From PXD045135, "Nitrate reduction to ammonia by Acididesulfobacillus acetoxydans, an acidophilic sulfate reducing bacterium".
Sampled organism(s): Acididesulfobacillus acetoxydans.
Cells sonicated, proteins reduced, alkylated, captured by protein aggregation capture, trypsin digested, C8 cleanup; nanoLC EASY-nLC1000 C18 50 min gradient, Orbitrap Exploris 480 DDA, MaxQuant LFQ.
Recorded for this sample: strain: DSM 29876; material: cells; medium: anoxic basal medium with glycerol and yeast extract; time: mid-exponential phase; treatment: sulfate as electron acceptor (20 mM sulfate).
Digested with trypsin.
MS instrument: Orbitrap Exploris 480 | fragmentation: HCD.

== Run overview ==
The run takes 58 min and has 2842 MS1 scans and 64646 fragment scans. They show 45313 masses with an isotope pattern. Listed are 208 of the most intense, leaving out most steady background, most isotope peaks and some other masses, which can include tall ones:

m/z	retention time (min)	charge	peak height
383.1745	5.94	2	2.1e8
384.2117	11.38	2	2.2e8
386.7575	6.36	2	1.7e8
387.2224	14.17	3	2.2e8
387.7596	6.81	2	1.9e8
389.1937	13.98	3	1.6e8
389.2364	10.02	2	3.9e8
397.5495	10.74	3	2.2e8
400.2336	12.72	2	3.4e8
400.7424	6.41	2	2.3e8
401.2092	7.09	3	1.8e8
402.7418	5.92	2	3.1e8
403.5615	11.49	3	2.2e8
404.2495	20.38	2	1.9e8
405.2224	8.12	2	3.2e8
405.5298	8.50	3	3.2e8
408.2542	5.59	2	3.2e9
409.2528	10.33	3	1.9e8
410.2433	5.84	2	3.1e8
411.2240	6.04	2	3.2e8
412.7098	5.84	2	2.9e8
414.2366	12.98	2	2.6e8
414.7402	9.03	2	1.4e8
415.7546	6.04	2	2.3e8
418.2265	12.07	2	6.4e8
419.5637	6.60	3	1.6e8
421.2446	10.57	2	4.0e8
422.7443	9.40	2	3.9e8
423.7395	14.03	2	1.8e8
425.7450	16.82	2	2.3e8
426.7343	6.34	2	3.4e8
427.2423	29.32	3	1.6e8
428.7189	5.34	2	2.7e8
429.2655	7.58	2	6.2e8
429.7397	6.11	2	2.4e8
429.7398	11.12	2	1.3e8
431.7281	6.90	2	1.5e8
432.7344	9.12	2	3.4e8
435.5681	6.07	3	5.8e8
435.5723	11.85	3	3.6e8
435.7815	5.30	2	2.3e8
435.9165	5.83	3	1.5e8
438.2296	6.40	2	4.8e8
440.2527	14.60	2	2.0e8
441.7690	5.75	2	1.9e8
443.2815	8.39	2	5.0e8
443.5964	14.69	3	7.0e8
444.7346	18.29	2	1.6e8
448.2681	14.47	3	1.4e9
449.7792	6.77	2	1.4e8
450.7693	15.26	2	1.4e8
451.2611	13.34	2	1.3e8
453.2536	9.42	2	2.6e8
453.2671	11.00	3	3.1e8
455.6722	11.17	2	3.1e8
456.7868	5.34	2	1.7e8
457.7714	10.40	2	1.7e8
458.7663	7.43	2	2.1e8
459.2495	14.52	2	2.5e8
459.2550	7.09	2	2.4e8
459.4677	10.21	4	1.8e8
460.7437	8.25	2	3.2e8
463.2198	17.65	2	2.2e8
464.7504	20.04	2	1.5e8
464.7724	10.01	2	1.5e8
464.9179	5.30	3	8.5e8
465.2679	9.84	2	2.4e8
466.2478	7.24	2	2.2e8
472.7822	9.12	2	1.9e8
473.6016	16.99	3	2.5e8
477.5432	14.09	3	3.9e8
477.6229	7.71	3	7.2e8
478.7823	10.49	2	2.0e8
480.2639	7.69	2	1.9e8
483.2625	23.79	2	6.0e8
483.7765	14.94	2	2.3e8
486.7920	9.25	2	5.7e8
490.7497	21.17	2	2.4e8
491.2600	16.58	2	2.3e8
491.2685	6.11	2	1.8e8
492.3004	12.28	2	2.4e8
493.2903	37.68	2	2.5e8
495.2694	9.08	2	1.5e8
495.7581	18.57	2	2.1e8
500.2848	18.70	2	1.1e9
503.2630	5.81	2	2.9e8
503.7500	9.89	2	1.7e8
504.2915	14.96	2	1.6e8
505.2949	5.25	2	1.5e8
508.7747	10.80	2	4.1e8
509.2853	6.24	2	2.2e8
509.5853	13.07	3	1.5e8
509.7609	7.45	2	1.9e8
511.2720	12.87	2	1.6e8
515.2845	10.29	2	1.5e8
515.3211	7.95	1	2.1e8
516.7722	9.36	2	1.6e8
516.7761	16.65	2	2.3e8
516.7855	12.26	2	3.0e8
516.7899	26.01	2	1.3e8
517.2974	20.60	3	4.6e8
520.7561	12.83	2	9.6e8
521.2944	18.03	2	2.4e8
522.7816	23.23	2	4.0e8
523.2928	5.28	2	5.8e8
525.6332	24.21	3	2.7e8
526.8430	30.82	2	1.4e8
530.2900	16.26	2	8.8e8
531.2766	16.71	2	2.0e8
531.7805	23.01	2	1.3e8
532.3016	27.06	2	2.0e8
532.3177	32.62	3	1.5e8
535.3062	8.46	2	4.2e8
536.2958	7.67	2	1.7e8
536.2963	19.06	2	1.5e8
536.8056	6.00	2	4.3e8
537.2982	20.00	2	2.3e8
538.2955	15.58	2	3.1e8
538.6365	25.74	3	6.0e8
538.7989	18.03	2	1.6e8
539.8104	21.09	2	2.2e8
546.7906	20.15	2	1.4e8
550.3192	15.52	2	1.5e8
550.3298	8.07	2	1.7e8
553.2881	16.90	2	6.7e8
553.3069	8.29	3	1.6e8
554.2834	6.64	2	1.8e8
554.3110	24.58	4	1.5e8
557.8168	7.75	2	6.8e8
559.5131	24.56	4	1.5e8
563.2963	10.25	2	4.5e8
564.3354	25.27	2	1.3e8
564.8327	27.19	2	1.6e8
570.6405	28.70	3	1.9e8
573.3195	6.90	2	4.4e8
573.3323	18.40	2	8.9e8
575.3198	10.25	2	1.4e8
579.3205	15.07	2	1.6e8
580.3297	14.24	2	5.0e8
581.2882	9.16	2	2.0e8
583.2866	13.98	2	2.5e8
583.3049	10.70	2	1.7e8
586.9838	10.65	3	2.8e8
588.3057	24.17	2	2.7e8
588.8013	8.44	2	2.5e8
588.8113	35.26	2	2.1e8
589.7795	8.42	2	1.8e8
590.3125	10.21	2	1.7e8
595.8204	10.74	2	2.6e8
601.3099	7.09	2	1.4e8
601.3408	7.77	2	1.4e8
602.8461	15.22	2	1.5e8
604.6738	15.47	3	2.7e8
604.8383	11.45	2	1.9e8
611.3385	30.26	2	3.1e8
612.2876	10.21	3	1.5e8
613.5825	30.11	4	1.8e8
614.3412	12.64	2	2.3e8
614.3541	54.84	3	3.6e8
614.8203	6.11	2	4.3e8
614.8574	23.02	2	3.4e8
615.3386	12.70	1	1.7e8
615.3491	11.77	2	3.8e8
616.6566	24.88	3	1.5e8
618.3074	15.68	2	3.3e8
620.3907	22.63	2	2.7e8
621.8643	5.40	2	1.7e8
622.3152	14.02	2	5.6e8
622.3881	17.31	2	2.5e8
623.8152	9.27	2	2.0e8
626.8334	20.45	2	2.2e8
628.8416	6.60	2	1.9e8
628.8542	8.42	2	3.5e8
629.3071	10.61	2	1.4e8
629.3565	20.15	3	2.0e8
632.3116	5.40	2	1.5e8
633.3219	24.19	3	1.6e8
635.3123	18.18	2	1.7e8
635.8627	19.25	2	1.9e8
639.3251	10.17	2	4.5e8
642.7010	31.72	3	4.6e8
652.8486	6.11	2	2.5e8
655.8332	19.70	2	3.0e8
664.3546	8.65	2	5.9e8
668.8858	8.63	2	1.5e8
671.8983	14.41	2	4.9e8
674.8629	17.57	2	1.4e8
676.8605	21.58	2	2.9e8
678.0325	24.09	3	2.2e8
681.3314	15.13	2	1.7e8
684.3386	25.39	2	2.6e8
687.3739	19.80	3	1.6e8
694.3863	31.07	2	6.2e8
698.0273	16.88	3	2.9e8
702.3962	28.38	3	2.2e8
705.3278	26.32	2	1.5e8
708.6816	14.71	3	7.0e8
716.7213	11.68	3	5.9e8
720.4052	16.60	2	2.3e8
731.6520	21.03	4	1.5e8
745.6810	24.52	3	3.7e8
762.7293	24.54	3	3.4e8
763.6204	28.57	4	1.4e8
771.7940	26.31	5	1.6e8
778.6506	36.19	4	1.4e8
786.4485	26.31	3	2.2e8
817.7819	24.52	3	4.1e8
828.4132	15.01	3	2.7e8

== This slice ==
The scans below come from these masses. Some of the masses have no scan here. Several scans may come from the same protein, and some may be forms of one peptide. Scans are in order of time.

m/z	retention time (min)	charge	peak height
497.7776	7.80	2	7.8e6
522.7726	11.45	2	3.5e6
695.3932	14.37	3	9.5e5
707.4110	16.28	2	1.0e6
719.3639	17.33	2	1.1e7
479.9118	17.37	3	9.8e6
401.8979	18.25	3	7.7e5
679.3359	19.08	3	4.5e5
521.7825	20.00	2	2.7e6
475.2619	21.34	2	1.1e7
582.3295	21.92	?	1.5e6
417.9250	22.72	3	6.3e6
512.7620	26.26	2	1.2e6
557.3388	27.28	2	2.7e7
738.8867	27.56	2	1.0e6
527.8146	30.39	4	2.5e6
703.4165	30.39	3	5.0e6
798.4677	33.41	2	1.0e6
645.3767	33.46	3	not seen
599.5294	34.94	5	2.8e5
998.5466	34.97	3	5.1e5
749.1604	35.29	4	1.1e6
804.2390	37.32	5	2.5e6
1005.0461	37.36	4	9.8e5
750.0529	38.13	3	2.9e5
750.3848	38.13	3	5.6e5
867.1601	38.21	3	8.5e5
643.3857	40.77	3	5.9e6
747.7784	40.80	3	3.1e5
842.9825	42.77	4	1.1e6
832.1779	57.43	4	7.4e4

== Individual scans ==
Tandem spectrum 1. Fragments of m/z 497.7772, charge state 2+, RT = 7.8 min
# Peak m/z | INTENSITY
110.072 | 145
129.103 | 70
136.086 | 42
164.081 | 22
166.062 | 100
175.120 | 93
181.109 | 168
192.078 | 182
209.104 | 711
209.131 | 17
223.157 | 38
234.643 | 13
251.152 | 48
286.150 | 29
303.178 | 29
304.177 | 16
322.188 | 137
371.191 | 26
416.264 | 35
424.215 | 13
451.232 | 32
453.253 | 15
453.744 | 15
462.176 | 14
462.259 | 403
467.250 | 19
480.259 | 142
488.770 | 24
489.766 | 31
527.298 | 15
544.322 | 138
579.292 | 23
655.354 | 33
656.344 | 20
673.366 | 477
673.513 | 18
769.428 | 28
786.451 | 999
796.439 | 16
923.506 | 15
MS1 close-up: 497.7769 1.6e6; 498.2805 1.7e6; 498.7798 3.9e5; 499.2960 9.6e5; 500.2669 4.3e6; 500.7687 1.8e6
Peak assignments: y1 +R 175.120, y2 +Q 303.178, y3 +L 416.264, y4 +Q 544.322, y5 +E 673.366, y6 +L 786.451, y7 +H 923.506, y7^2+ 462.259, b2 +AH 209.104, b3 +L 322.188, b4 +E 451.232, b5 +Q 579.292, y2-17 286.150, y4-17 527.298, y5-18 655.354, y5-17 656.344, y6-17 769.428, y7-18^2+ 453.253, y7-17^2+ 453.744, b3-18 304.177, a2 181.109, precursor-18^2+ 488.770, internal-HL-28 223.157, internal-HL 251.152, immonium H 110.072
Matches: {"AHLEQLQR": "very high"}
Protein: Methylmalonyl-CoA mutase (DEACI_2477, A0A8S0W3L3)

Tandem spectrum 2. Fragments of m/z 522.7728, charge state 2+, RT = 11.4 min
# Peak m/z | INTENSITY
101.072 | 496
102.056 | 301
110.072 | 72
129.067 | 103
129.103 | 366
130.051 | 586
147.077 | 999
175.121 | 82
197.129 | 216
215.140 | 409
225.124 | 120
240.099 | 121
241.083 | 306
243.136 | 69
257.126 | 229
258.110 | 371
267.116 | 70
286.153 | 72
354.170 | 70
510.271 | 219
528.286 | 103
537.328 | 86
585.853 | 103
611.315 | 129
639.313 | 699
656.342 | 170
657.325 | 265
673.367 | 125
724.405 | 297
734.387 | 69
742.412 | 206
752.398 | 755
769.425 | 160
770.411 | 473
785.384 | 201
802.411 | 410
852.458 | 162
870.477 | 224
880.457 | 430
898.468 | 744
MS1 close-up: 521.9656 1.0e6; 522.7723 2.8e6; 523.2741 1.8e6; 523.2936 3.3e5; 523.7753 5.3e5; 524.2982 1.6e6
Peak assignments: y1 +Q 147.077, y5 673.367, y6 +E 802.411, b2 +EL 243.136, b4 +ER 528.286, b5 +E 657.325, b6 +L 770.411, b7 +Q 898.468, y1-18 129.067, y1-17 130.051, y2-18 257.126, y2-17 258.110, y5-17 656.342, y6-17 785.384, b2-18 225.124, b3-18 354.170, b4-18 510.271, b5-18 639.313, b6-18 752.398, b7-18 880.457, a1 102.056, a2 215.140, a6 742.412, a7 870.477, internal-ER 286.153, immonium Q 101.072
Matches: {"ELERELQQ": "very high"}
Protein: Isocitrate dehydrogenase [NADP] (DEACI_0879, A0A8S0XVD0)

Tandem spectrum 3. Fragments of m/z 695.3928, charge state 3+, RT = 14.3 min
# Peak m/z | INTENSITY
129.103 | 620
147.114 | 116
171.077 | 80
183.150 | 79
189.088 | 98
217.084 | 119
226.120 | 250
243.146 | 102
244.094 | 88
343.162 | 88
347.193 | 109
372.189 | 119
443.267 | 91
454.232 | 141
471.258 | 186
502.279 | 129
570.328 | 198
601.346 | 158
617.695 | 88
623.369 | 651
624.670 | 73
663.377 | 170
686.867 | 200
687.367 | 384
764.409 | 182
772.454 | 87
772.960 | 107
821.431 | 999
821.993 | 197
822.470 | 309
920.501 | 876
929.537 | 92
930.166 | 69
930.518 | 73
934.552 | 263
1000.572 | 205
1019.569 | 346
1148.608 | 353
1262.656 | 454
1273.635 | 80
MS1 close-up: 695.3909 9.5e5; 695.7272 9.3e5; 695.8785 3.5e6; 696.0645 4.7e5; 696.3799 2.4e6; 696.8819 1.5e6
Peak assignments: y1 +K 147.114, y13^2+ 772.454, y14^2+ +V 821.993, y16^2+ +PQ 934.552, y16^3+ 623.369, b2 +TD 217.084, y1-18 129.103, a2 189.088, y13^2+ 13C 772.960
Matches: {"TDPQVETDQKEKLALLKK": "low"}
Protein: Methylmalonyl-CoA mutase (DEACI_2477, A0A8S0W3L3), if the peptide is right
Probably mixed in: KNEVVGYVAQAGR/2 at m/z 695.88, with b2 243.146, b3 372.189, b4 471.258, y5 502.279, b5 570.328, y6 601.346, y7 764.409, y8 821.431, y9 920.501, y10 1019.569, y11 1148.608, y12 1262.656

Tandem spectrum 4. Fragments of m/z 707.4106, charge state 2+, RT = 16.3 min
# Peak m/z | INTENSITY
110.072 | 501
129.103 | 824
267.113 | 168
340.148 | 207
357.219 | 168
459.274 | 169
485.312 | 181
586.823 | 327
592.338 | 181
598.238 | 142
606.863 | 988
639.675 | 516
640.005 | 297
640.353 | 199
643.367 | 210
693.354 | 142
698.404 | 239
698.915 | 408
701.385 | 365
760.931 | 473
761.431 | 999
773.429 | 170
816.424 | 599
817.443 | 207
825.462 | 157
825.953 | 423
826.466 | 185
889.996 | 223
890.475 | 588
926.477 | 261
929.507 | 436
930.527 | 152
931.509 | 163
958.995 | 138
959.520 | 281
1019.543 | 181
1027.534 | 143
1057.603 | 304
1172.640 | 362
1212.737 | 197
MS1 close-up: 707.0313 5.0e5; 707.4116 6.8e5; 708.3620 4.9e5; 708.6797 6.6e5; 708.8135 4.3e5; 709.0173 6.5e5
Peak assignments: y5 459.274, y7 +EL 701.385, y8 +D 816.424, y9 +I 929.507, y10 +K 1057.603, y11 +D 1172.640, y11^2+ 586.823, y12^2+ +L 643.367, b3 +KLD 357.219, b4 +K 485.312, precursor-18^2+ 698.404
Matches: {"KLDKIDELGGAVR": "very high"}
Protein: Methylmalonyl-CoA mutase (DEACI_2477, A0A8S0W3L3)

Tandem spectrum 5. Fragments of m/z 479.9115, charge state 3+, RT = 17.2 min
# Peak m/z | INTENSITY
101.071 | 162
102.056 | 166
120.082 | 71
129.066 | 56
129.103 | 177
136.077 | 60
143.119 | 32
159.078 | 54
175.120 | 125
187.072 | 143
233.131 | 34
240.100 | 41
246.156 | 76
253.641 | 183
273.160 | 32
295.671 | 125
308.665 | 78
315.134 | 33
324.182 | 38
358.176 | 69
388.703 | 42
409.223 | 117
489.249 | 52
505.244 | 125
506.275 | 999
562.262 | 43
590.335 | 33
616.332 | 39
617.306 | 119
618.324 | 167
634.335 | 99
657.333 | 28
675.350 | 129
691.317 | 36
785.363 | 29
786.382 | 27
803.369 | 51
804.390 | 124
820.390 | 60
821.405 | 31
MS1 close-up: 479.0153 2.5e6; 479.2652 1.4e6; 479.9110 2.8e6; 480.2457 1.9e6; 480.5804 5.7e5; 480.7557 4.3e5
Peak assignments: y1 +R 175.120, y2 +A 246.156, y3 +Y 409.223, y4 +P 506.275, y4^2+ 253.641, y5 +Q 634.335, y7 +GE 820.390, b4 358.176, b5 +F 505.244, b6 +L 618.324, b7 +G 675.350, b8 +E 804.390, y4-17 489.249, y5-17 617.306, y7-17 803.369, b7-18 657.333, b8-18 786.382, a6 590.335, internal-GE-28 159.078, internal-GE 187.072, internal-GEQ 315.134, immonium Q 101.071, immonium E 102.056, immonium F 120.082, immonium Y 136.077
Matches: {"GGKDFLGEQPYAR": "very high"}
Protein: Glycerol-3-phosphate dehydrogenase (DEACI_1302, A0A8S0W7E1)

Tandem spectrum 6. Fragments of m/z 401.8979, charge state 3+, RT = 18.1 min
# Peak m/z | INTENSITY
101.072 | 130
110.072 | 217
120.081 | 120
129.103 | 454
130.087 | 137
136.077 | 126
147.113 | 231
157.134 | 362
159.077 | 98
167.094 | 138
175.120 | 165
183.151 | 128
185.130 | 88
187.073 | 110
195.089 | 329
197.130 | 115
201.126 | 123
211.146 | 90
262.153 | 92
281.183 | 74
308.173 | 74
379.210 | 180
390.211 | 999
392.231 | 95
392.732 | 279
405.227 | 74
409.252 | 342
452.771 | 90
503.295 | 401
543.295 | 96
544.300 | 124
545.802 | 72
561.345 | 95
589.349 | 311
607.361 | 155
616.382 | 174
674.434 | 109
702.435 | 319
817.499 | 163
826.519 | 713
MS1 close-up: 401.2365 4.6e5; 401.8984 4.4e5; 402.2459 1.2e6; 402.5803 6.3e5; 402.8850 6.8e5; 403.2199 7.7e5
Peak assignments: y1 +K 147.113, y5 607.361, y7 +PL 817.499, y7^2+ 409.252, y8^2+ +S 452.771, y10^2+ +DA 545.802, y1-18 129.103, y1-17 130.087, a2 201.126, immonium F 120.081
Matches: {"LDASPLFKANK": "very high"}
Protein: Glycerol-3-phosphate dehydrogenase (DEACI_1302, A0A8S0W7E1)
Probably mixed in: ALGHPILLGASR/3 at m/z 402.24, with y1 175.120, b2 185.130, y2 262.153, b4 379.210, y4 390.211, y5 503.295, b6 589.349, y6 616.382, b7 702.435, y8 826.519

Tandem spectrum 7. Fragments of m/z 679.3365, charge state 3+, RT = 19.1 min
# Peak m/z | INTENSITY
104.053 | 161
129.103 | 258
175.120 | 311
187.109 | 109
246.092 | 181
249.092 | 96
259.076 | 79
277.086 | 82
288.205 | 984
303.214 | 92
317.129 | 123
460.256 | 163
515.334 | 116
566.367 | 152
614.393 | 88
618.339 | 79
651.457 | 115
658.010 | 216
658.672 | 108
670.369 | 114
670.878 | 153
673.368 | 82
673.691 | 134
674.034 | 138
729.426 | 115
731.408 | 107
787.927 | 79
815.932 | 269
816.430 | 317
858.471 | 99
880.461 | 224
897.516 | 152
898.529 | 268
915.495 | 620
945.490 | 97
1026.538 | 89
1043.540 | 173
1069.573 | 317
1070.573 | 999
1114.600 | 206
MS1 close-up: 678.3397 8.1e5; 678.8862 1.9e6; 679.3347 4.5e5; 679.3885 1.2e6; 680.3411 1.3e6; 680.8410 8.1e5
Peak assignments: y1 +R 175.120, y2 +K 303.214, y4 +WE 618.339, y15^2+ 815.932, y16^2+ +E 880.461, b2 +M[Oxidation]E 277.086, b2-18 259.076, a2 249.092, immonium M 104.053, y15^2+ 13C 816.430
Matches: {"M[Oxidation]EEGGGGLATEKEIWEKR": "high"}
Protein: Methylmalonyl-CoA mutase (DEACI_2477, A0A8S0W3L3)

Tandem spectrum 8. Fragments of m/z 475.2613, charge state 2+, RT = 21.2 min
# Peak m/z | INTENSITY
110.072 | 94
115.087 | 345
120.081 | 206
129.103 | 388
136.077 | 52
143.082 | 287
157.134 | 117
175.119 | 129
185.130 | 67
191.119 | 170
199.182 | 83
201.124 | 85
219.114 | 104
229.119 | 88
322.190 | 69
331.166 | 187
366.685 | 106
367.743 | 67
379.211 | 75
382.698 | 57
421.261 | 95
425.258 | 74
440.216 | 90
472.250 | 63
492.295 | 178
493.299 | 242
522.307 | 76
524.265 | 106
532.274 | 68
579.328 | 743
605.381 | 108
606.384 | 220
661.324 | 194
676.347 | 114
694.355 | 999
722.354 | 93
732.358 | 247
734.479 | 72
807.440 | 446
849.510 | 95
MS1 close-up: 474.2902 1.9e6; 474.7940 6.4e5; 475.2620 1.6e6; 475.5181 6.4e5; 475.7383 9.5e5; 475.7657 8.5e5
Peak assignments: y1 +R 175.119, y2 +F 322.190, y3 +V 421.261, y4 +T 522.307, y5 +G 579.328, y6 +D 694.355, y7 +L 807.440, b2 +AA 143.082, y6-18 676.347, a2 115.087, internal-AL-28 157.134, internal-AL 185.130, internal-TV 201.124, internal-LD 229.119, immonium F 120.081
Matches: {"AALDGTVFR": "very high"}
Protein: Isocitrate dehydrogenase [NADP] (DEACI_0879, A0A8S0XVD0)

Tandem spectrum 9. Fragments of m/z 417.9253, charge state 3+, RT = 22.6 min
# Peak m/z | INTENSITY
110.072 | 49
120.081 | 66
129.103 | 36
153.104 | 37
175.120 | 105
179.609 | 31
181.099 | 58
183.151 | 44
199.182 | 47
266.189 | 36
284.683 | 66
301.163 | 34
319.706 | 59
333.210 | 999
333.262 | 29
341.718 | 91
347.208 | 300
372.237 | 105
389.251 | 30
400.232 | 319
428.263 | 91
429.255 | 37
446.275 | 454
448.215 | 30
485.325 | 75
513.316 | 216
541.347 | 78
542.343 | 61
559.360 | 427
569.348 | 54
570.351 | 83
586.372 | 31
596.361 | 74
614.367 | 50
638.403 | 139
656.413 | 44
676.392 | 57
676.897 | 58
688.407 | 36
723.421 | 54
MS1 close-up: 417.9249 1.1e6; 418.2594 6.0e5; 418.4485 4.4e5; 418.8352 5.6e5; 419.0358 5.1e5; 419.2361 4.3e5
Peak assignments: no ion series assigned
Matches: unassigned

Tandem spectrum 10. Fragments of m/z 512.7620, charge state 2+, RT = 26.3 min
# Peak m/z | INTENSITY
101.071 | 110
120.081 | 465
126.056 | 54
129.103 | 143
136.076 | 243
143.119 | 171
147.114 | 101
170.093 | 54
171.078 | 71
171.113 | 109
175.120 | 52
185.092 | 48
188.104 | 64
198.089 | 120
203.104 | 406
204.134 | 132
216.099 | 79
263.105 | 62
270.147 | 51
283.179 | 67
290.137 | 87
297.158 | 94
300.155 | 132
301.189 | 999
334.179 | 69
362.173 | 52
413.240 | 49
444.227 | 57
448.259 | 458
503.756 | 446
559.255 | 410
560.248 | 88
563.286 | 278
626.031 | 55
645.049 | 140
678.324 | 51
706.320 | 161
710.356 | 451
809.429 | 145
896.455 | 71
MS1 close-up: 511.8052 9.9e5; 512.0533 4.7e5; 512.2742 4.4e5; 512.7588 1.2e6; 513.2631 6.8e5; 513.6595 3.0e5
Peak assignments: y1 +K 147.114, y2 +G 204.134, y3 +P 301.189, y4 +F 448.259, y5 +D 563.286, y6 +F 710.356, y7 +V 809.429, y8 +S 896.455, b2 +QS 216.099, y1-18 129.103, y3-18 283.179, b2-18 198.089, b3-18 297.158, b4-18 444.227, b5-18 559.255, b6-18 706.320, a1 101.071, a2 188.104, precursor-18^2+ 503.756, internal-FD 263.105, internal-SVF 334.179, internal-VFD 362.173, immonium F 120.081
Matches: {"QSVFDFPGK": "very high"}
Protein: Isocitrate dehydrogenase [NADP] (DEACI_0879, A0A8S0XVD0)

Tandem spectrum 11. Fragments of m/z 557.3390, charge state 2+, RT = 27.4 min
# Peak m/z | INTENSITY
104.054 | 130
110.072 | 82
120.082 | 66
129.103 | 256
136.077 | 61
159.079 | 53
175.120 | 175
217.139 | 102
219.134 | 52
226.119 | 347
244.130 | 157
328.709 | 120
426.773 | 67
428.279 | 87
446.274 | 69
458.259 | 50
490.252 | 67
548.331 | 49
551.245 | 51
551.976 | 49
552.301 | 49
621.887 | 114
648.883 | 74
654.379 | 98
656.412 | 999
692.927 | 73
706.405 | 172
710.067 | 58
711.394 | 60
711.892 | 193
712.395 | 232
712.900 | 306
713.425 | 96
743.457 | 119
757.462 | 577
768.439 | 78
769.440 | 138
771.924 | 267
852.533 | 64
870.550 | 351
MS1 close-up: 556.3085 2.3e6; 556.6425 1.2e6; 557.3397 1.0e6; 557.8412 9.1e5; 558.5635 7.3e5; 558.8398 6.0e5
Peak assignments: y1 +R 175.120, y4 +GTL 446.274, y6 +PL 656.412, y6^2+ 328.709, y7 +T 757.462, y8 +L 870.550, b3 +GSV 244.130, b5 +LT 458.259, y8-18 852.533, y8-18^2+ 426.773, b3-18 226.119, precursor-18^2+ 548.331, internal-GT 159.079
Matches: {"GSVLTPLGTLR": "very high"}
Protein: Glycerol-3-phosphate dehydrogenase (DEACI_1302, A0A8S0W7E1)

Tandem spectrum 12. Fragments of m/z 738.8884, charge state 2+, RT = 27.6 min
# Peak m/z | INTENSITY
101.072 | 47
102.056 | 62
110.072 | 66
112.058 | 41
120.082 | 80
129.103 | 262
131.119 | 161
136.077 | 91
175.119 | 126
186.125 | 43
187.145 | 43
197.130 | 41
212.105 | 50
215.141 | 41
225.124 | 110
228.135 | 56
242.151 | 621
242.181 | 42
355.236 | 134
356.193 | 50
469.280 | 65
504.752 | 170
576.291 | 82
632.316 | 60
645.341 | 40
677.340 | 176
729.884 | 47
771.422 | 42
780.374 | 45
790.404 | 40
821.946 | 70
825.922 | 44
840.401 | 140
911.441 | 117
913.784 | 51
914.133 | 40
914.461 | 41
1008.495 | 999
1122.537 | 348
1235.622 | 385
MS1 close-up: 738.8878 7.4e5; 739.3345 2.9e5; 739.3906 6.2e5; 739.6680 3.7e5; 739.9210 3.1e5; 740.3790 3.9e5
Peak assignments: y1 +R 175.119, y5 576.291, y6 +T 677.340, y7 +Y 840.401, y8 +A 911.441, y9 +P 1008.495, y9^2+ 504.752, y10 +N 1122.537, y11 +L 1235.622, b2 +LQ 242.151, b3 +L 355.236, b4 +N 469.280, b2-17 225.124, precursor-18^2+ 729.884, internal-NP 212.105, internal-LN 228.135, internal-QLN 356.193, immonium Q 101.072, immonium Y 136.077
Matches: {"LQLNPAYTGTWGR": "very high"}
Protein: Glycerol-3-phosphate dehydrogenase (DEACI_1302, A0A8S0W7E1)

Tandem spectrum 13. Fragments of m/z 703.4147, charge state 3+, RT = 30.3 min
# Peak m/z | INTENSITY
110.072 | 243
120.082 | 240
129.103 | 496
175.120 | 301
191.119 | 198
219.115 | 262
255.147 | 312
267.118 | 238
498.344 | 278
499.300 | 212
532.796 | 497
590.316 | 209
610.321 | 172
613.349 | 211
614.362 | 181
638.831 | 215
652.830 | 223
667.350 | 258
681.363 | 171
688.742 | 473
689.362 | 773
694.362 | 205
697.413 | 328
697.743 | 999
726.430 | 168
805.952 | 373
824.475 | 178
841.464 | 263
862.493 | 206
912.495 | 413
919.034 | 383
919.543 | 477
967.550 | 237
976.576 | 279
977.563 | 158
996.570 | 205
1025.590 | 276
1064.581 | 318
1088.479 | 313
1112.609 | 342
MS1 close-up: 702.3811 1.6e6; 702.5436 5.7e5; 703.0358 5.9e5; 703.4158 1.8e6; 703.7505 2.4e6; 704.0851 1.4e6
Peak assignments: y1 +R 175.120, y4 +LLP 498.344, y18^2+ 976.576, b6 614.362, b15^2+ 805.952, b16^2+ +L 862.493, b17^2+ +L 919.034, b18^2+ +P 967.550, y2-17 255.147, precursor-18^3+ 697.413, precursor-17^3+ 697.743, b17^2+ 13C 919.543
Matches: {"RGSVLTPLGTLRETELLPR": "high"}
Protein: Glycerol-3-phosphate dehydrogenase (DEACI_1302, A0A8S0W7E1)
Probably mixed in: MYSLADLNPVQR/2 at m/z 703.86, with y4 499.300, y5 613.349, y6 726.430, y8 912.495, y10 1112.609

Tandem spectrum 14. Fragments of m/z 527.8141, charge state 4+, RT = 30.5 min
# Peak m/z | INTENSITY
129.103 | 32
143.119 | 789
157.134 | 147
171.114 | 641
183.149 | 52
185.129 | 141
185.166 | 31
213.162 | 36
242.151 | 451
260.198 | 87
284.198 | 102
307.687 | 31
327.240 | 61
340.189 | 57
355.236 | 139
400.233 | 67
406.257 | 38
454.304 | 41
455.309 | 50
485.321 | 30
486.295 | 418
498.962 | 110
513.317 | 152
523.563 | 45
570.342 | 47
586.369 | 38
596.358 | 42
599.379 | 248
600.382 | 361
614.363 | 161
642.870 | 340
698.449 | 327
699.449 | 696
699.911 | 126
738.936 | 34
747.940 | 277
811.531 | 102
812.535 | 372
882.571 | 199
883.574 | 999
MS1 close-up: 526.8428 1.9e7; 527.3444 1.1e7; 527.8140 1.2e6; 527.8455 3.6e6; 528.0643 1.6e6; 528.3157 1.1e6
Peak assignments: y11^2+ 642.870, y13^2+ +PL 747.940, y13^3+ 498.962, y15^3+ +LT 570.342, b4 400.233, b5 +L 513.317, b6 +T 614.363, b6^2+ 307.687, y13-18^2+ 738.936, b6-18 596.358, a5 485.321, a6 586.369
Matches: {"RGSVLTPLGTLRETELLPR": "low"}
Protein: Glycerol-3-phosphate dehydrogenase (DEACI_1302, A0A8S0W7E1), if the peptide is right
Probably mixed in: AVALVLPELK/2 at m/z 526.84, with b2 171.114, b3 242.151, y2 260.198, b4 355.236, b5 454.304, y4 486.295, y5 599.379, y6 698.449, y7 811.531, y8 882.571

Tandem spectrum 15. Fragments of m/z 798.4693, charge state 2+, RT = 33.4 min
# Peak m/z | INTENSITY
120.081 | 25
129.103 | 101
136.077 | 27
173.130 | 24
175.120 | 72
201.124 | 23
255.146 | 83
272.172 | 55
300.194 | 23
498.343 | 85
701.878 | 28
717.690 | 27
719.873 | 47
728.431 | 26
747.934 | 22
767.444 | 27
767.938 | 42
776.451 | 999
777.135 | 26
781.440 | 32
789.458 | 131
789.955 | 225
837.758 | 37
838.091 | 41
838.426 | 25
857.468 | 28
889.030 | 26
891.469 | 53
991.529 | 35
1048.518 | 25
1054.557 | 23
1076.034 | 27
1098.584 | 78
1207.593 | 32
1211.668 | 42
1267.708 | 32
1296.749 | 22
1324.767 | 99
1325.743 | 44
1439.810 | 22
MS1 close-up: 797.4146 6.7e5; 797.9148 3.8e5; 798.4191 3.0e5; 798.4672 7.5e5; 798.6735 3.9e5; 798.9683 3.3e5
Peak assignments: y1 +R 175.120, y2 +P 272.172, y4 +LL 498.343, y6 +TE 728.431, y7 +E 857.468, y13^2+ 747.934, b10 1098.584, b11 +L 1211.668, b12 +L 1324.767, y2-17 255.146, y11-17 1267.708, a12 1296.749, precursor-18^2+ 789.458, precursor-17^2+ 789.955
Matches: {"TPLGTLRETELLPR": "very high"}
Protein: Glycerol-3-phosphate dehydrogenase (DEACI_1302, A0A8S0W7E1)

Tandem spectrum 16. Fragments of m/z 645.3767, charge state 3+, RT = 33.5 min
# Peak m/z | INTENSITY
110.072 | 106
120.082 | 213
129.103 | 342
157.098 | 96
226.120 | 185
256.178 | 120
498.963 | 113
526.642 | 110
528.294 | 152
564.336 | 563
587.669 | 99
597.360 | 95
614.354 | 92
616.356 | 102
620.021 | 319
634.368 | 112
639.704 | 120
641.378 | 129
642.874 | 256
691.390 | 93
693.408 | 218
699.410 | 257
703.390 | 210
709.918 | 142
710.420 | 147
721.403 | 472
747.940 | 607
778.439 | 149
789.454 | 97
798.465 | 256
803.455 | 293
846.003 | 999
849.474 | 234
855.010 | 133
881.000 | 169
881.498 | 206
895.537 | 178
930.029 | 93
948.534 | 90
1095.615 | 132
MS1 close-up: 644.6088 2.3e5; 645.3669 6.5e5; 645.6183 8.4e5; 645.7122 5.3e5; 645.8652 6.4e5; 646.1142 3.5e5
Peak assignments: no ion series assigned
Matches: unassigned

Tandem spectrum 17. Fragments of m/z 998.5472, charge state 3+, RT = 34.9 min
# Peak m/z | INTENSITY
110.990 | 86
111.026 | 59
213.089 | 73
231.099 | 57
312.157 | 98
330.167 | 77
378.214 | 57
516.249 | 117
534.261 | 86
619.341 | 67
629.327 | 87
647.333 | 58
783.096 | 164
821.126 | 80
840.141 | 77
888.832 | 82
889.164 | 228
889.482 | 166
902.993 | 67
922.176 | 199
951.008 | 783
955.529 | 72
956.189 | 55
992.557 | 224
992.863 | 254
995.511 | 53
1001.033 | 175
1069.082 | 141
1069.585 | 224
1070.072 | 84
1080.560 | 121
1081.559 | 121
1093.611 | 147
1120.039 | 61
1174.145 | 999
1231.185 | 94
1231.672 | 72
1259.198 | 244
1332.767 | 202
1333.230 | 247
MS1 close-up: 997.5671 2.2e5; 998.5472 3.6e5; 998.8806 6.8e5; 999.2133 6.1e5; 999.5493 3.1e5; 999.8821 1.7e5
Peak assignments: y9 1080.560, y17^2+ 951.008, y19^2+ +HV 1069.082, y21^2+ +PL 1174.145, y23^2+ +GL 1259.198, y26^3+ +TVF 955.529, b2 +ET 231.099, b3 +V 330.167, b5 +FG 534.261, b6 +L 647.333, b10 1093.611, b2-18 213.089, b3-18 312.157, b5-18 516.249, b6-18 629.327, precursor-18^3+ 992.557, precursor-17^3+ 992.863, y19^2+ 13C 1069.585, y9 13C 1081.559
Matches: {"ETVFGLPLHVPPLRGGKDFLGEQPYAR": "high"}
Protein: Glycerol-3-phosphate dehydrogenase (DEACI_1302, A0A8S0W7E1)

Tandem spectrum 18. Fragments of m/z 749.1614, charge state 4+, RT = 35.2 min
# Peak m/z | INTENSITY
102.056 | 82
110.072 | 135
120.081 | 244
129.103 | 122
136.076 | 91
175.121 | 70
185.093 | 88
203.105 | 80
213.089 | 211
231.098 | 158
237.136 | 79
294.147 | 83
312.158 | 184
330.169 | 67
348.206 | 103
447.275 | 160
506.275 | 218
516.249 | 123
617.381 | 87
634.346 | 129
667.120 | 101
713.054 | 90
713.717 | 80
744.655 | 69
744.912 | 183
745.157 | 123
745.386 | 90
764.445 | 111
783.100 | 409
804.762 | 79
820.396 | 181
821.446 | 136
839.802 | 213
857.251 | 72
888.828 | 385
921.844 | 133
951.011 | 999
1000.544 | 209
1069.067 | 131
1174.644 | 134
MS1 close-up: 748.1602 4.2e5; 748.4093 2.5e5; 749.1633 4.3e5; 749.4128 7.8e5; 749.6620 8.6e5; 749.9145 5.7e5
Same neutral mass as scan 17, at another charge and at about the same time. Recurring here: that scan's b2, b3, y17^2+ and y19^2+.
Peak assignments: y1 +R 175.121, y4 +PYA 506.275, y7 +GEQ 820.396, y17^2+ 951.011, y17^3+ 634.346, y18^2+ +V 1000.544, y19^2+ +H 1069.067, y19^3+ 713.054, y21^3+ +PL 783.100, y23^3+ +GL 839.802, y24^3+ +F 888.828, y25^3+ +V 921.844, b2 +ET 231.098, b3 +V 330.169, b2-18 213.089, b3-18 312.158, b5-18 516.249, a1 102.056, a2 203.105, precursor-18^4+ 744.655, precursor-17^4+ 744.912, internal-HV 237.136, internal-PLH 348.206, internal-PLHV 447.275, immonium H 110.072, immonium F 120.081, immonium Y 136.076, precursor-17^4+ 13C 745.157
Matches: {"ETVFGLPLHVPPLRGGKDFLGEQPYAR": "high"}
Protein: Glycerol-3-phosphate dehydrogenase (DEACI_1302, A0A8S0W7E1)

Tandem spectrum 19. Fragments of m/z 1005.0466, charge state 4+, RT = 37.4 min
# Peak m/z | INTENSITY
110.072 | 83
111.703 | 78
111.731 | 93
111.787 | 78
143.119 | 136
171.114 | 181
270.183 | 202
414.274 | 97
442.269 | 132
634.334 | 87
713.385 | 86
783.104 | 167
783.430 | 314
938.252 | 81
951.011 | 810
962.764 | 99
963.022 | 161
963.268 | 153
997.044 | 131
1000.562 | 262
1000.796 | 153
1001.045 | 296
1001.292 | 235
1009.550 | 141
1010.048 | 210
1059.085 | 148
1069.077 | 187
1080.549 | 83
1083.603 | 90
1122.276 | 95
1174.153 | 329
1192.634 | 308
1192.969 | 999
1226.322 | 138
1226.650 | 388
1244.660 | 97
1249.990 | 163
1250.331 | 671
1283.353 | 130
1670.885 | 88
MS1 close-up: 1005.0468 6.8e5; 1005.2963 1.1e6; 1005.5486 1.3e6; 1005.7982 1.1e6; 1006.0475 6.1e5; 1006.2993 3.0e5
Against scan 17, this peptide measures about 1023.54 Da heavier. Recurring here: scan 17's y9, y17^2+, y19^2+ and y21^2+. Moved by the same mass: that scan's b6 to 1670.885 (b16 here).
Peak assignments: y5 634.334, y9 1080.549, y17^2+ 951.011, y19^2+ +HV 1069.077, y21^2+ +PL 1174.153, y21^3+ 783.104, y29^3+ 1083.603, y32^3+ +PDD 1192.634, y33^3+ +T 1226.322, y34^3+ +A 1249.990, b2 +GL 171.114, b3 +V 270.183, b5 +AT 442.269, b16 1670.885, b19^2+ +PLH 1009.550, b20^2+ +V 1059.085, a2 143.119, a5 414.274, precursor-17^4+ 1000.796, immonium H 110.072, precursor-17^4+ 13C 1001.045, precursor-17^4+ 13C2 1001.292, b19^2+ 13C 1010.048, y32^3+ 13C 1192.969, y33^3+ 13C 1226.650, y34^3+ 13C 1250.331
Matches: {"GLVATPDDVRETVFGLPLHVPPLRGGKDFLGEQPYAR": "high"}
Protein: Glycerol-3-phosphate dehydrogenase (DEACI_1302, A0A8S0W7E1)

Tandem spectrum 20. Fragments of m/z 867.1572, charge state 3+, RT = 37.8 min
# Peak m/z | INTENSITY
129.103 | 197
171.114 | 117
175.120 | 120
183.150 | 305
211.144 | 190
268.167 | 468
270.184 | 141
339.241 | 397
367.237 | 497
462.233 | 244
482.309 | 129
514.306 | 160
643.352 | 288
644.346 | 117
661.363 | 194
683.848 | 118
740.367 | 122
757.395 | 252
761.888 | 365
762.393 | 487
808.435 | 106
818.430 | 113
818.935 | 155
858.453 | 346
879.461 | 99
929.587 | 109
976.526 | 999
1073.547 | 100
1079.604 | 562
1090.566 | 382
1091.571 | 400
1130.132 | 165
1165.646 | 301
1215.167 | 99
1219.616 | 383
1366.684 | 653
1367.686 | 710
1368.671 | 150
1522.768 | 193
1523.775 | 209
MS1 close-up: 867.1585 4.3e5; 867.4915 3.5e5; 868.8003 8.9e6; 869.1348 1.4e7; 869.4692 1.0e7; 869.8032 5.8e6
Peak assignments: y1 +R 175.120, y4 +PPL 482.309, y19^2+ 1079.604, y20^2+ +T 1130.132, y21^2+ +A 1165.646, y22^2+ +V 1215.167, b2 +GL 171.114, b3 +V 270.184
Matches: {"GLVATPDDVR[Deamidated]ETVFGLPLHVPPLR": "very low"}
Protein: Glycerol-3-phosphate dehydrogenase (DEACI_1302, A0A8S0W7E1), if the peptide is right

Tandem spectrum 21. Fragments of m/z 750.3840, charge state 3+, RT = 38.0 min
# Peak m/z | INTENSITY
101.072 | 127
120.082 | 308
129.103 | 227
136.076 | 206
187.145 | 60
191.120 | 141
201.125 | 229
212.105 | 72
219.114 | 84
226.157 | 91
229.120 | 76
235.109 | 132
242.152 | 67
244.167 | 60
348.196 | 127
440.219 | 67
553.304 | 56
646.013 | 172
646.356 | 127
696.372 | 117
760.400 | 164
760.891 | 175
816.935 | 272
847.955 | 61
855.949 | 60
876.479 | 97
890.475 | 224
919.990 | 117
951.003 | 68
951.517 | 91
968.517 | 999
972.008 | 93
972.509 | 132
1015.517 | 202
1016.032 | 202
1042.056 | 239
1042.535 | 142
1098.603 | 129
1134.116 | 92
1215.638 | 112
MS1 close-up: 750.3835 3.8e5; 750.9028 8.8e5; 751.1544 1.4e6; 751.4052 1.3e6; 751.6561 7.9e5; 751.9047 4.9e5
Peak assignments: y12^2+ 696.372, y13^2+ +Q 760.400, y14^2+ +L 816.935, y15^2+ +F 890.475, y16^2+ +Y 972.008, y17^2+ +S 1015.517, b2 +AF 219.114, a2 191.120, immonium Q 101.072, immonium F 120.082, immonium Y 136.076, y16^2+ 13C 972.509
Matches: {"AFSYFLQLNPAYTGTWGRR picked at isotope +1": "high"}
Protein: Glycerol-3-phosphate dehydrogenase (DEACI_1302, A0A8S0W7E1)

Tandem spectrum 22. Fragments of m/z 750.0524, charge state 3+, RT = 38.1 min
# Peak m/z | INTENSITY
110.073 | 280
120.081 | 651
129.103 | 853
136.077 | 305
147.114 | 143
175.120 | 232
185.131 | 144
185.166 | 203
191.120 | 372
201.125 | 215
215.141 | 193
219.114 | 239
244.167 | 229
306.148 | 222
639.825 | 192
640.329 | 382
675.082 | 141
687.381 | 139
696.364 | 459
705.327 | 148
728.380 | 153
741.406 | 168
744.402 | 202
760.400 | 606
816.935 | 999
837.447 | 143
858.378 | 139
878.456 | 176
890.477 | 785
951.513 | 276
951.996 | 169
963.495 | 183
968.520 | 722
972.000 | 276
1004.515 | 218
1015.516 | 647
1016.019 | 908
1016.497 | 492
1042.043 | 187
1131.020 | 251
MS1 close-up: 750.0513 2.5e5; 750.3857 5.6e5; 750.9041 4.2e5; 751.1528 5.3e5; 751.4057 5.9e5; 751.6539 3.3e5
Peak assignments: y1 +R 175.120, y11^2+ 639.825, y12^2+ +L 696.364, y13^2+ +Q 760.400, y14^2+ +L 816.935, y15^2+ +F 890.477, y16^2+ +Y 972.000, y17^2+ +S 1015.516, b2 +AF 219.114, b3 +S 306.148, y16-17^2+ 963.495, a2 191.120, immonium F 120.081, immonium Y 136.077, y17^2+ 13C 1016.019
Matches: {"AFSYFLQLNPAYTGTWGRR": "high"}
Protein: Glycerol-3-phosphate dehydrogenase (DEACI_1302, A0A8S0W7E1)

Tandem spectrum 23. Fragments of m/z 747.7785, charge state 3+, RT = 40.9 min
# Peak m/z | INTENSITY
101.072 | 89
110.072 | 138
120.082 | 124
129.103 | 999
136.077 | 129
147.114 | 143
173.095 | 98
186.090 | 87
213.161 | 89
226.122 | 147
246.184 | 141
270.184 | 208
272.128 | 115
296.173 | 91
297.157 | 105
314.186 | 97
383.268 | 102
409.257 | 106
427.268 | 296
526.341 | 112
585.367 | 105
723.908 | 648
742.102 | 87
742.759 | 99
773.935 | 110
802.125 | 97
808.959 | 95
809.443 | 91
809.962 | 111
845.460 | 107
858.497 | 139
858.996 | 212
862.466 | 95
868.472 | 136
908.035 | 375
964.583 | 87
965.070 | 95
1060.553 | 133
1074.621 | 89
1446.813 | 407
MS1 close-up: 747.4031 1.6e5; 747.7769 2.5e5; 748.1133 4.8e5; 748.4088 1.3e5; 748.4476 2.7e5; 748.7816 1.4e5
Peak assignments: y1 +K 147.114, y2 +V 246.184, y5 +PEI 585.367, y13 1446.813, y13^2+ 723.908, y15^2+ +AV 808.959, y16^2+ +V 858.497, y17^2+ +V 908.035, y18^2+ +I 964.583, b2 +AN 186.090, b3 +K 314.186, b4 +I 427.268, b5 +V 526.341, y1-18 129.103, b3-18 296.173, b3-17 297.157, b4-18 409.257, precursor-17^3+ 742.102, internal-IV 213.161, internal-VVA 270.184, internal-IVVA 383.268, immonium F 120.082, y16^2+ 13C 858.996
Matches: {"ANKIVVAVPGGLKDFFPEIVK": "high"}
Protein: Glycerol-3-phosphate dehydrogenase (DEACI_1302, A0A8S0W7E1)

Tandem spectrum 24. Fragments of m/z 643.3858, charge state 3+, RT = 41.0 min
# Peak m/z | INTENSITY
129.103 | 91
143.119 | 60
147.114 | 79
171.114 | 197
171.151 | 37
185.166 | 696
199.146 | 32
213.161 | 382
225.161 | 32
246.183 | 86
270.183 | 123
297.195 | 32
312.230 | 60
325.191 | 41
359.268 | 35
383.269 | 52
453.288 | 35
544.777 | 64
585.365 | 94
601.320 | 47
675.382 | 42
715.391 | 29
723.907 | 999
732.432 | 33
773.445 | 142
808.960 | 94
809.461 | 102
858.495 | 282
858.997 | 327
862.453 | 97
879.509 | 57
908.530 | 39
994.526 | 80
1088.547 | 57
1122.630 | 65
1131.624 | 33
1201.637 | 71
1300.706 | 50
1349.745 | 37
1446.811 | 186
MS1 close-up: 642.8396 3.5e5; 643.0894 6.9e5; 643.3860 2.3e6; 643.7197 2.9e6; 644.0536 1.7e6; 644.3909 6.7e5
Against scan 23, this peptide measures about 313.18 Da lighter. Shared peaks include scan 23's y1, y2, y5, y13, y13^2+, y15^2+ and y16^2+. Moved by the same mass: scan 23's b5 to 213.161 (b2 here).
Peak assignments: y1 +K 147.114, y2 +V 246.183, y3 +I 359.268, y5 +PE 585.365, y6 +F 732.432, y7 +F 879.509, y8 +D 994.526, y9 +K 1122.630, y12 +GGL 1349.745, y12^2+ 675.382, y13 +P 1446.811, y13^2+ 723.907, y14^2+ +V 773.445, y15^2+ +A 808.960, y16^2+ +V 858.495, b2 +IV 213.161, b3 +V 312.230, b4 +A 383.269, y1-18 129.103, y13-17^2+ 715.391, a2 185.166, internal-VA-28 143.119, internal-VA 171.114, internal-VV-28 171.151, internal-VV 199.146, internal-VVA 270.183, internal-AVPG 325.191, internal-PGGLK 453.288, y15^2+ 13C 809.461, y16^2+ 13C 858.997
Matches: {"IVVAVPGGLKDFFPEIVK": "very high"}
Protein: Glycerol-3-phosphate dehydrogenase (DEACI_1302, A0A8S0W7E1)

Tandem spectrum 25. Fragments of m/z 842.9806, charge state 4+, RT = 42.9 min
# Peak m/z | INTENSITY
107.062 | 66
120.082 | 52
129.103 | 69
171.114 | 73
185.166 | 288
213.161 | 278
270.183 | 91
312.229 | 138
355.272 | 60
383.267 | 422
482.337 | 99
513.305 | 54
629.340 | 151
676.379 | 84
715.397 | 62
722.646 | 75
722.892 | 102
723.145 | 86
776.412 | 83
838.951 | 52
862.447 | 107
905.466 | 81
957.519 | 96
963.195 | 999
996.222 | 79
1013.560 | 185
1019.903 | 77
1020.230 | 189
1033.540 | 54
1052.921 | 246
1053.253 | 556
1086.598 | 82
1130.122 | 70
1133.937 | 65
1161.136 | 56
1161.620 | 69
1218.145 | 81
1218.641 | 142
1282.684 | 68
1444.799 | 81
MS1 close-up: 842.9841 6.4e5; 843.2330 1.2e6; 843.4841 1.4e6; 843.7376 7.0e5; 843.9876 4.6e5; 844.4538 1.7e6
Relative to scan 24, the neutral mass is about 1440.76 Da heavier. Recurring here: scan 24's b2, b3 and b4.
Peak assignments: y6 629.340, y7 +F 776.412, y8 +E 905.466, y9 +K 1033.540, y10 +Q 1161.620, y18^2+ 1013.560, y21^2+ +DFF 1218.145, y26^3+ 963.195, y27^3+ +V 996.222, y28^3+ +A 1019.903, y29^3+ +V 1052.921, b2 +IV 213.161, b3 +V 312.229, b4 +A 383.267, b5 +V 482.337, a2 185.166, a4 355.272, internal-VA 171.114, internal-VVA 270.183, immonium F 120.082, y28^3+ 13C 1020.230, y29^3+ 13C 1053.253, y21^2+ 13C 1218.641
Matches: {"IVVAVPGGLKDFFPEIVKANLQKEFPSGNVR": "high"}
Protein: Glycerol-3-phosphate dehydrogenase (DEACI_1302, A0A8S0W7E1)

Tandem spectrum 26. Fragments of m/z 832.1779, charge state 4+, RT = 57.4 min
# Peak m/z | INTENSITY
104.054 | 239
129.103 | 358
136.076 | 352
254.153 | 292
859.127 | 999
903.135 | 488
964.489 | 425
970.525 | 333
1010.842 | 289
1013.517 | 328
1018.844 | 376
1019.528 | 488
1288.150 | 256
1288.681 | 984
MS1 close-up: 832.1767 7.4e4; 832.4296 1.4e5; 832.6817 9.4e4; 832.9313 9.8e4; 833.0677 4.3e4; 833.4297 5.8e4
Peak assignments: no ion series assigned
Matches: none found

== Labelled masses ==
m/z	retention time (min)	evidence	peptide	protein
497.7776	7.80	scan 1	AHLEQLQR	Methylmalonyl-CoA mutase (A0A8S0W3L3)
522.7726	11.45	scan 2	ELERELQQ	Isocitrate dehydrogenase [NADP] (A0A8S0XVD0)
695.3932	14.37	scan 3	TDPQVETDQKEKLALLKK (uncertain)	Methylmalonyl-CoA mutase (A0A8S0W3L3), if the peptide is right
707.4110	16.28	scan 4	KLDKIDELGGAVR	Methylmalonyl-CoA mutase (A0A8S0W3L3)
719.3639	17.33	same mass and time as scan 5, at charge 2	GGKDFLGEQPYAR	Glycerol-3-phosphate dehydrogenase (A0A8S0W7E1)
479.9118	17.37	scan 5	GGKDFLGEQPYAR	Glycerol-3-phosphate dehydrogenase (A0A8S0W7E1)
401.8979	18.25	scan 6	LDASPLFKANK	Glycerol-3-phosphate dehydrogenase (A0A8S0W7E1)
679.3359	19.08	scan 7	M[Oxidation]EEGGGGLATEKEIWEKR	Methylmalonyl-CoA mutase (A0A8S0W3L3)
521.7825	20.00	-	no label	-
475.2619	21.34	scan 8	AALDGTVFR	Isocitrate dehydrogenase [NADP] (A0A8S0XVD0)
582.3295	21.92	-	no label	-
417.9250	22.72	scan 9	no label	-
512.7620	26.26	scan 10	QSVFDFPGK	Isocitrate dehydrogenase [NADP] (A0A8S0XVD0)
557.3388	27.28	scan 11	GSVLTPLGTLR	Glycerol-3-phosphate dehydrogenase (A0A8S0W7E1)
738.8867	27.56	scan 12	LQLNPAYTGTWGR	Glycerol-3-phosphate dehydrogenase (A0A8S0W7E1)
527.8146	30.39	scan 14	RGSVLTPLGTLRETELLPR (uncertain)	Glycerol-3-phosphate dehydrogenase (A0A8S0W7E1), if the peptide is right
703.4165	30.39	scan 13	RGSVLTPLGTLRETELLPR	Glycerol-3-phosphate dehydrogenase (A0A8S0W7E1)
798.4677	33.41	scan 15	TPLGTLRETELLPR	Glycerol-3-phosphate dehydrogenase (A0A8S0W7E1)
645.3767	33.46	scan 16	no label	-
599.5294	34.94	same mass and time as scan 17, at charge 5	ETVFGLPLHVPPLRGGKDFLGEQPYAR	Glycerol-3-phosphate dehydrogenase (A0A8S0W7E1)
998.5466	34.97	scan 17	ETVFGLPLHVPPLRGGKDFLGEQPYAR	Glycerol-3-phosphate dehydrogenase (A0A8S0W7E1)
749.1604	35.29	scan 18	ETVFGLPLHVPPLRGGKDFLGEQPYAR	Glycerol-3-phosphate dehydrogenase (A0A8S0W7E1)
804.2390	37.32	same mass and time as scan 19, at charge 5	GLVATPDDVRETVFGLPLHVPPLRGGKDFLGEQPYAR	Glycerol-3-phosphate dehydrogenase (A0A8S0W7E1)
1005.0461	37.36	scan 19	GLVATPDDVRETVFGLPLHVPPLRGGKDFLGEQPYAR	Glycerol-3-phosphate dehydrogenase (A0A8S0W7E1)
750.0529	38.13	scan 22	AFSYFLQLNPAYTGTWGRR	Glycerol-3-phosphate dehydrogenase (A0A8S0W7E1)
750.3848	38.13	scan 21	AFSYFLQLNPAYTGTWGRR picked at isotope +1	Glycerol-3-phosphate dehydrogenase (A0A8S0W7E1)
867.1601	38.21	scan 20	GLVATPDDVR[Deamidated]ETVFGLPLHVPPLR (only a guess)	Glycerol-3-phosphate dehydrogenase (A0A8S0W7E1), if the peptide is right
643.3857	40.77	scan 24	IVVAVPGGLKDFFPEIVK	Glycerol-3-phosphate dehydrogenase (A0A8S0W7E1)
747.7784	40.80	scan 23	ANKIVVAVPGGLKDFFPEIVK	Glycerol-3-phosphate dehydrogenase (A0A8S0W7E1)
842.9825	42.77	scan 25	IVVAVPGGLKDFFPEIVKANLQKEFPSGNVR	Glycerol-3-phosphate dehydrogenase (A0A8S0W7E1)
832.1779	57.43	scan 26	no label	-

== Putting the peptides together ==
- Scans 1, 4 and 7: 3 peptides of Methylmalonyl-CoA mutase (DEACI_2477, A0A8S0W3L3). These scans cover residues 1-18, 420-432 and 506-513 of its 557 residues. Scan 3 may belong here too.
- Scans 2, 8 and 10: 3 peptides of Isocitrate dehydrogenase [NADP] (DEACI_0879, A0A8S0XVD0). These scans cover residues 101-109, 166-174 and 397-404 of its 404 residues.
- Scans 5, 6, 11, 12, 13, 15, 17, 18, 19, 21, 22, 23, 24 and 25: 12 peptides of Glycerol-3-phosphate dehydrogenase (DEACI_1302, A0A8S0W7E1). These scans cover residues 70-106, 108-149 and 302-338 of its 395 residues. Scans 14 and 20 may belong here too.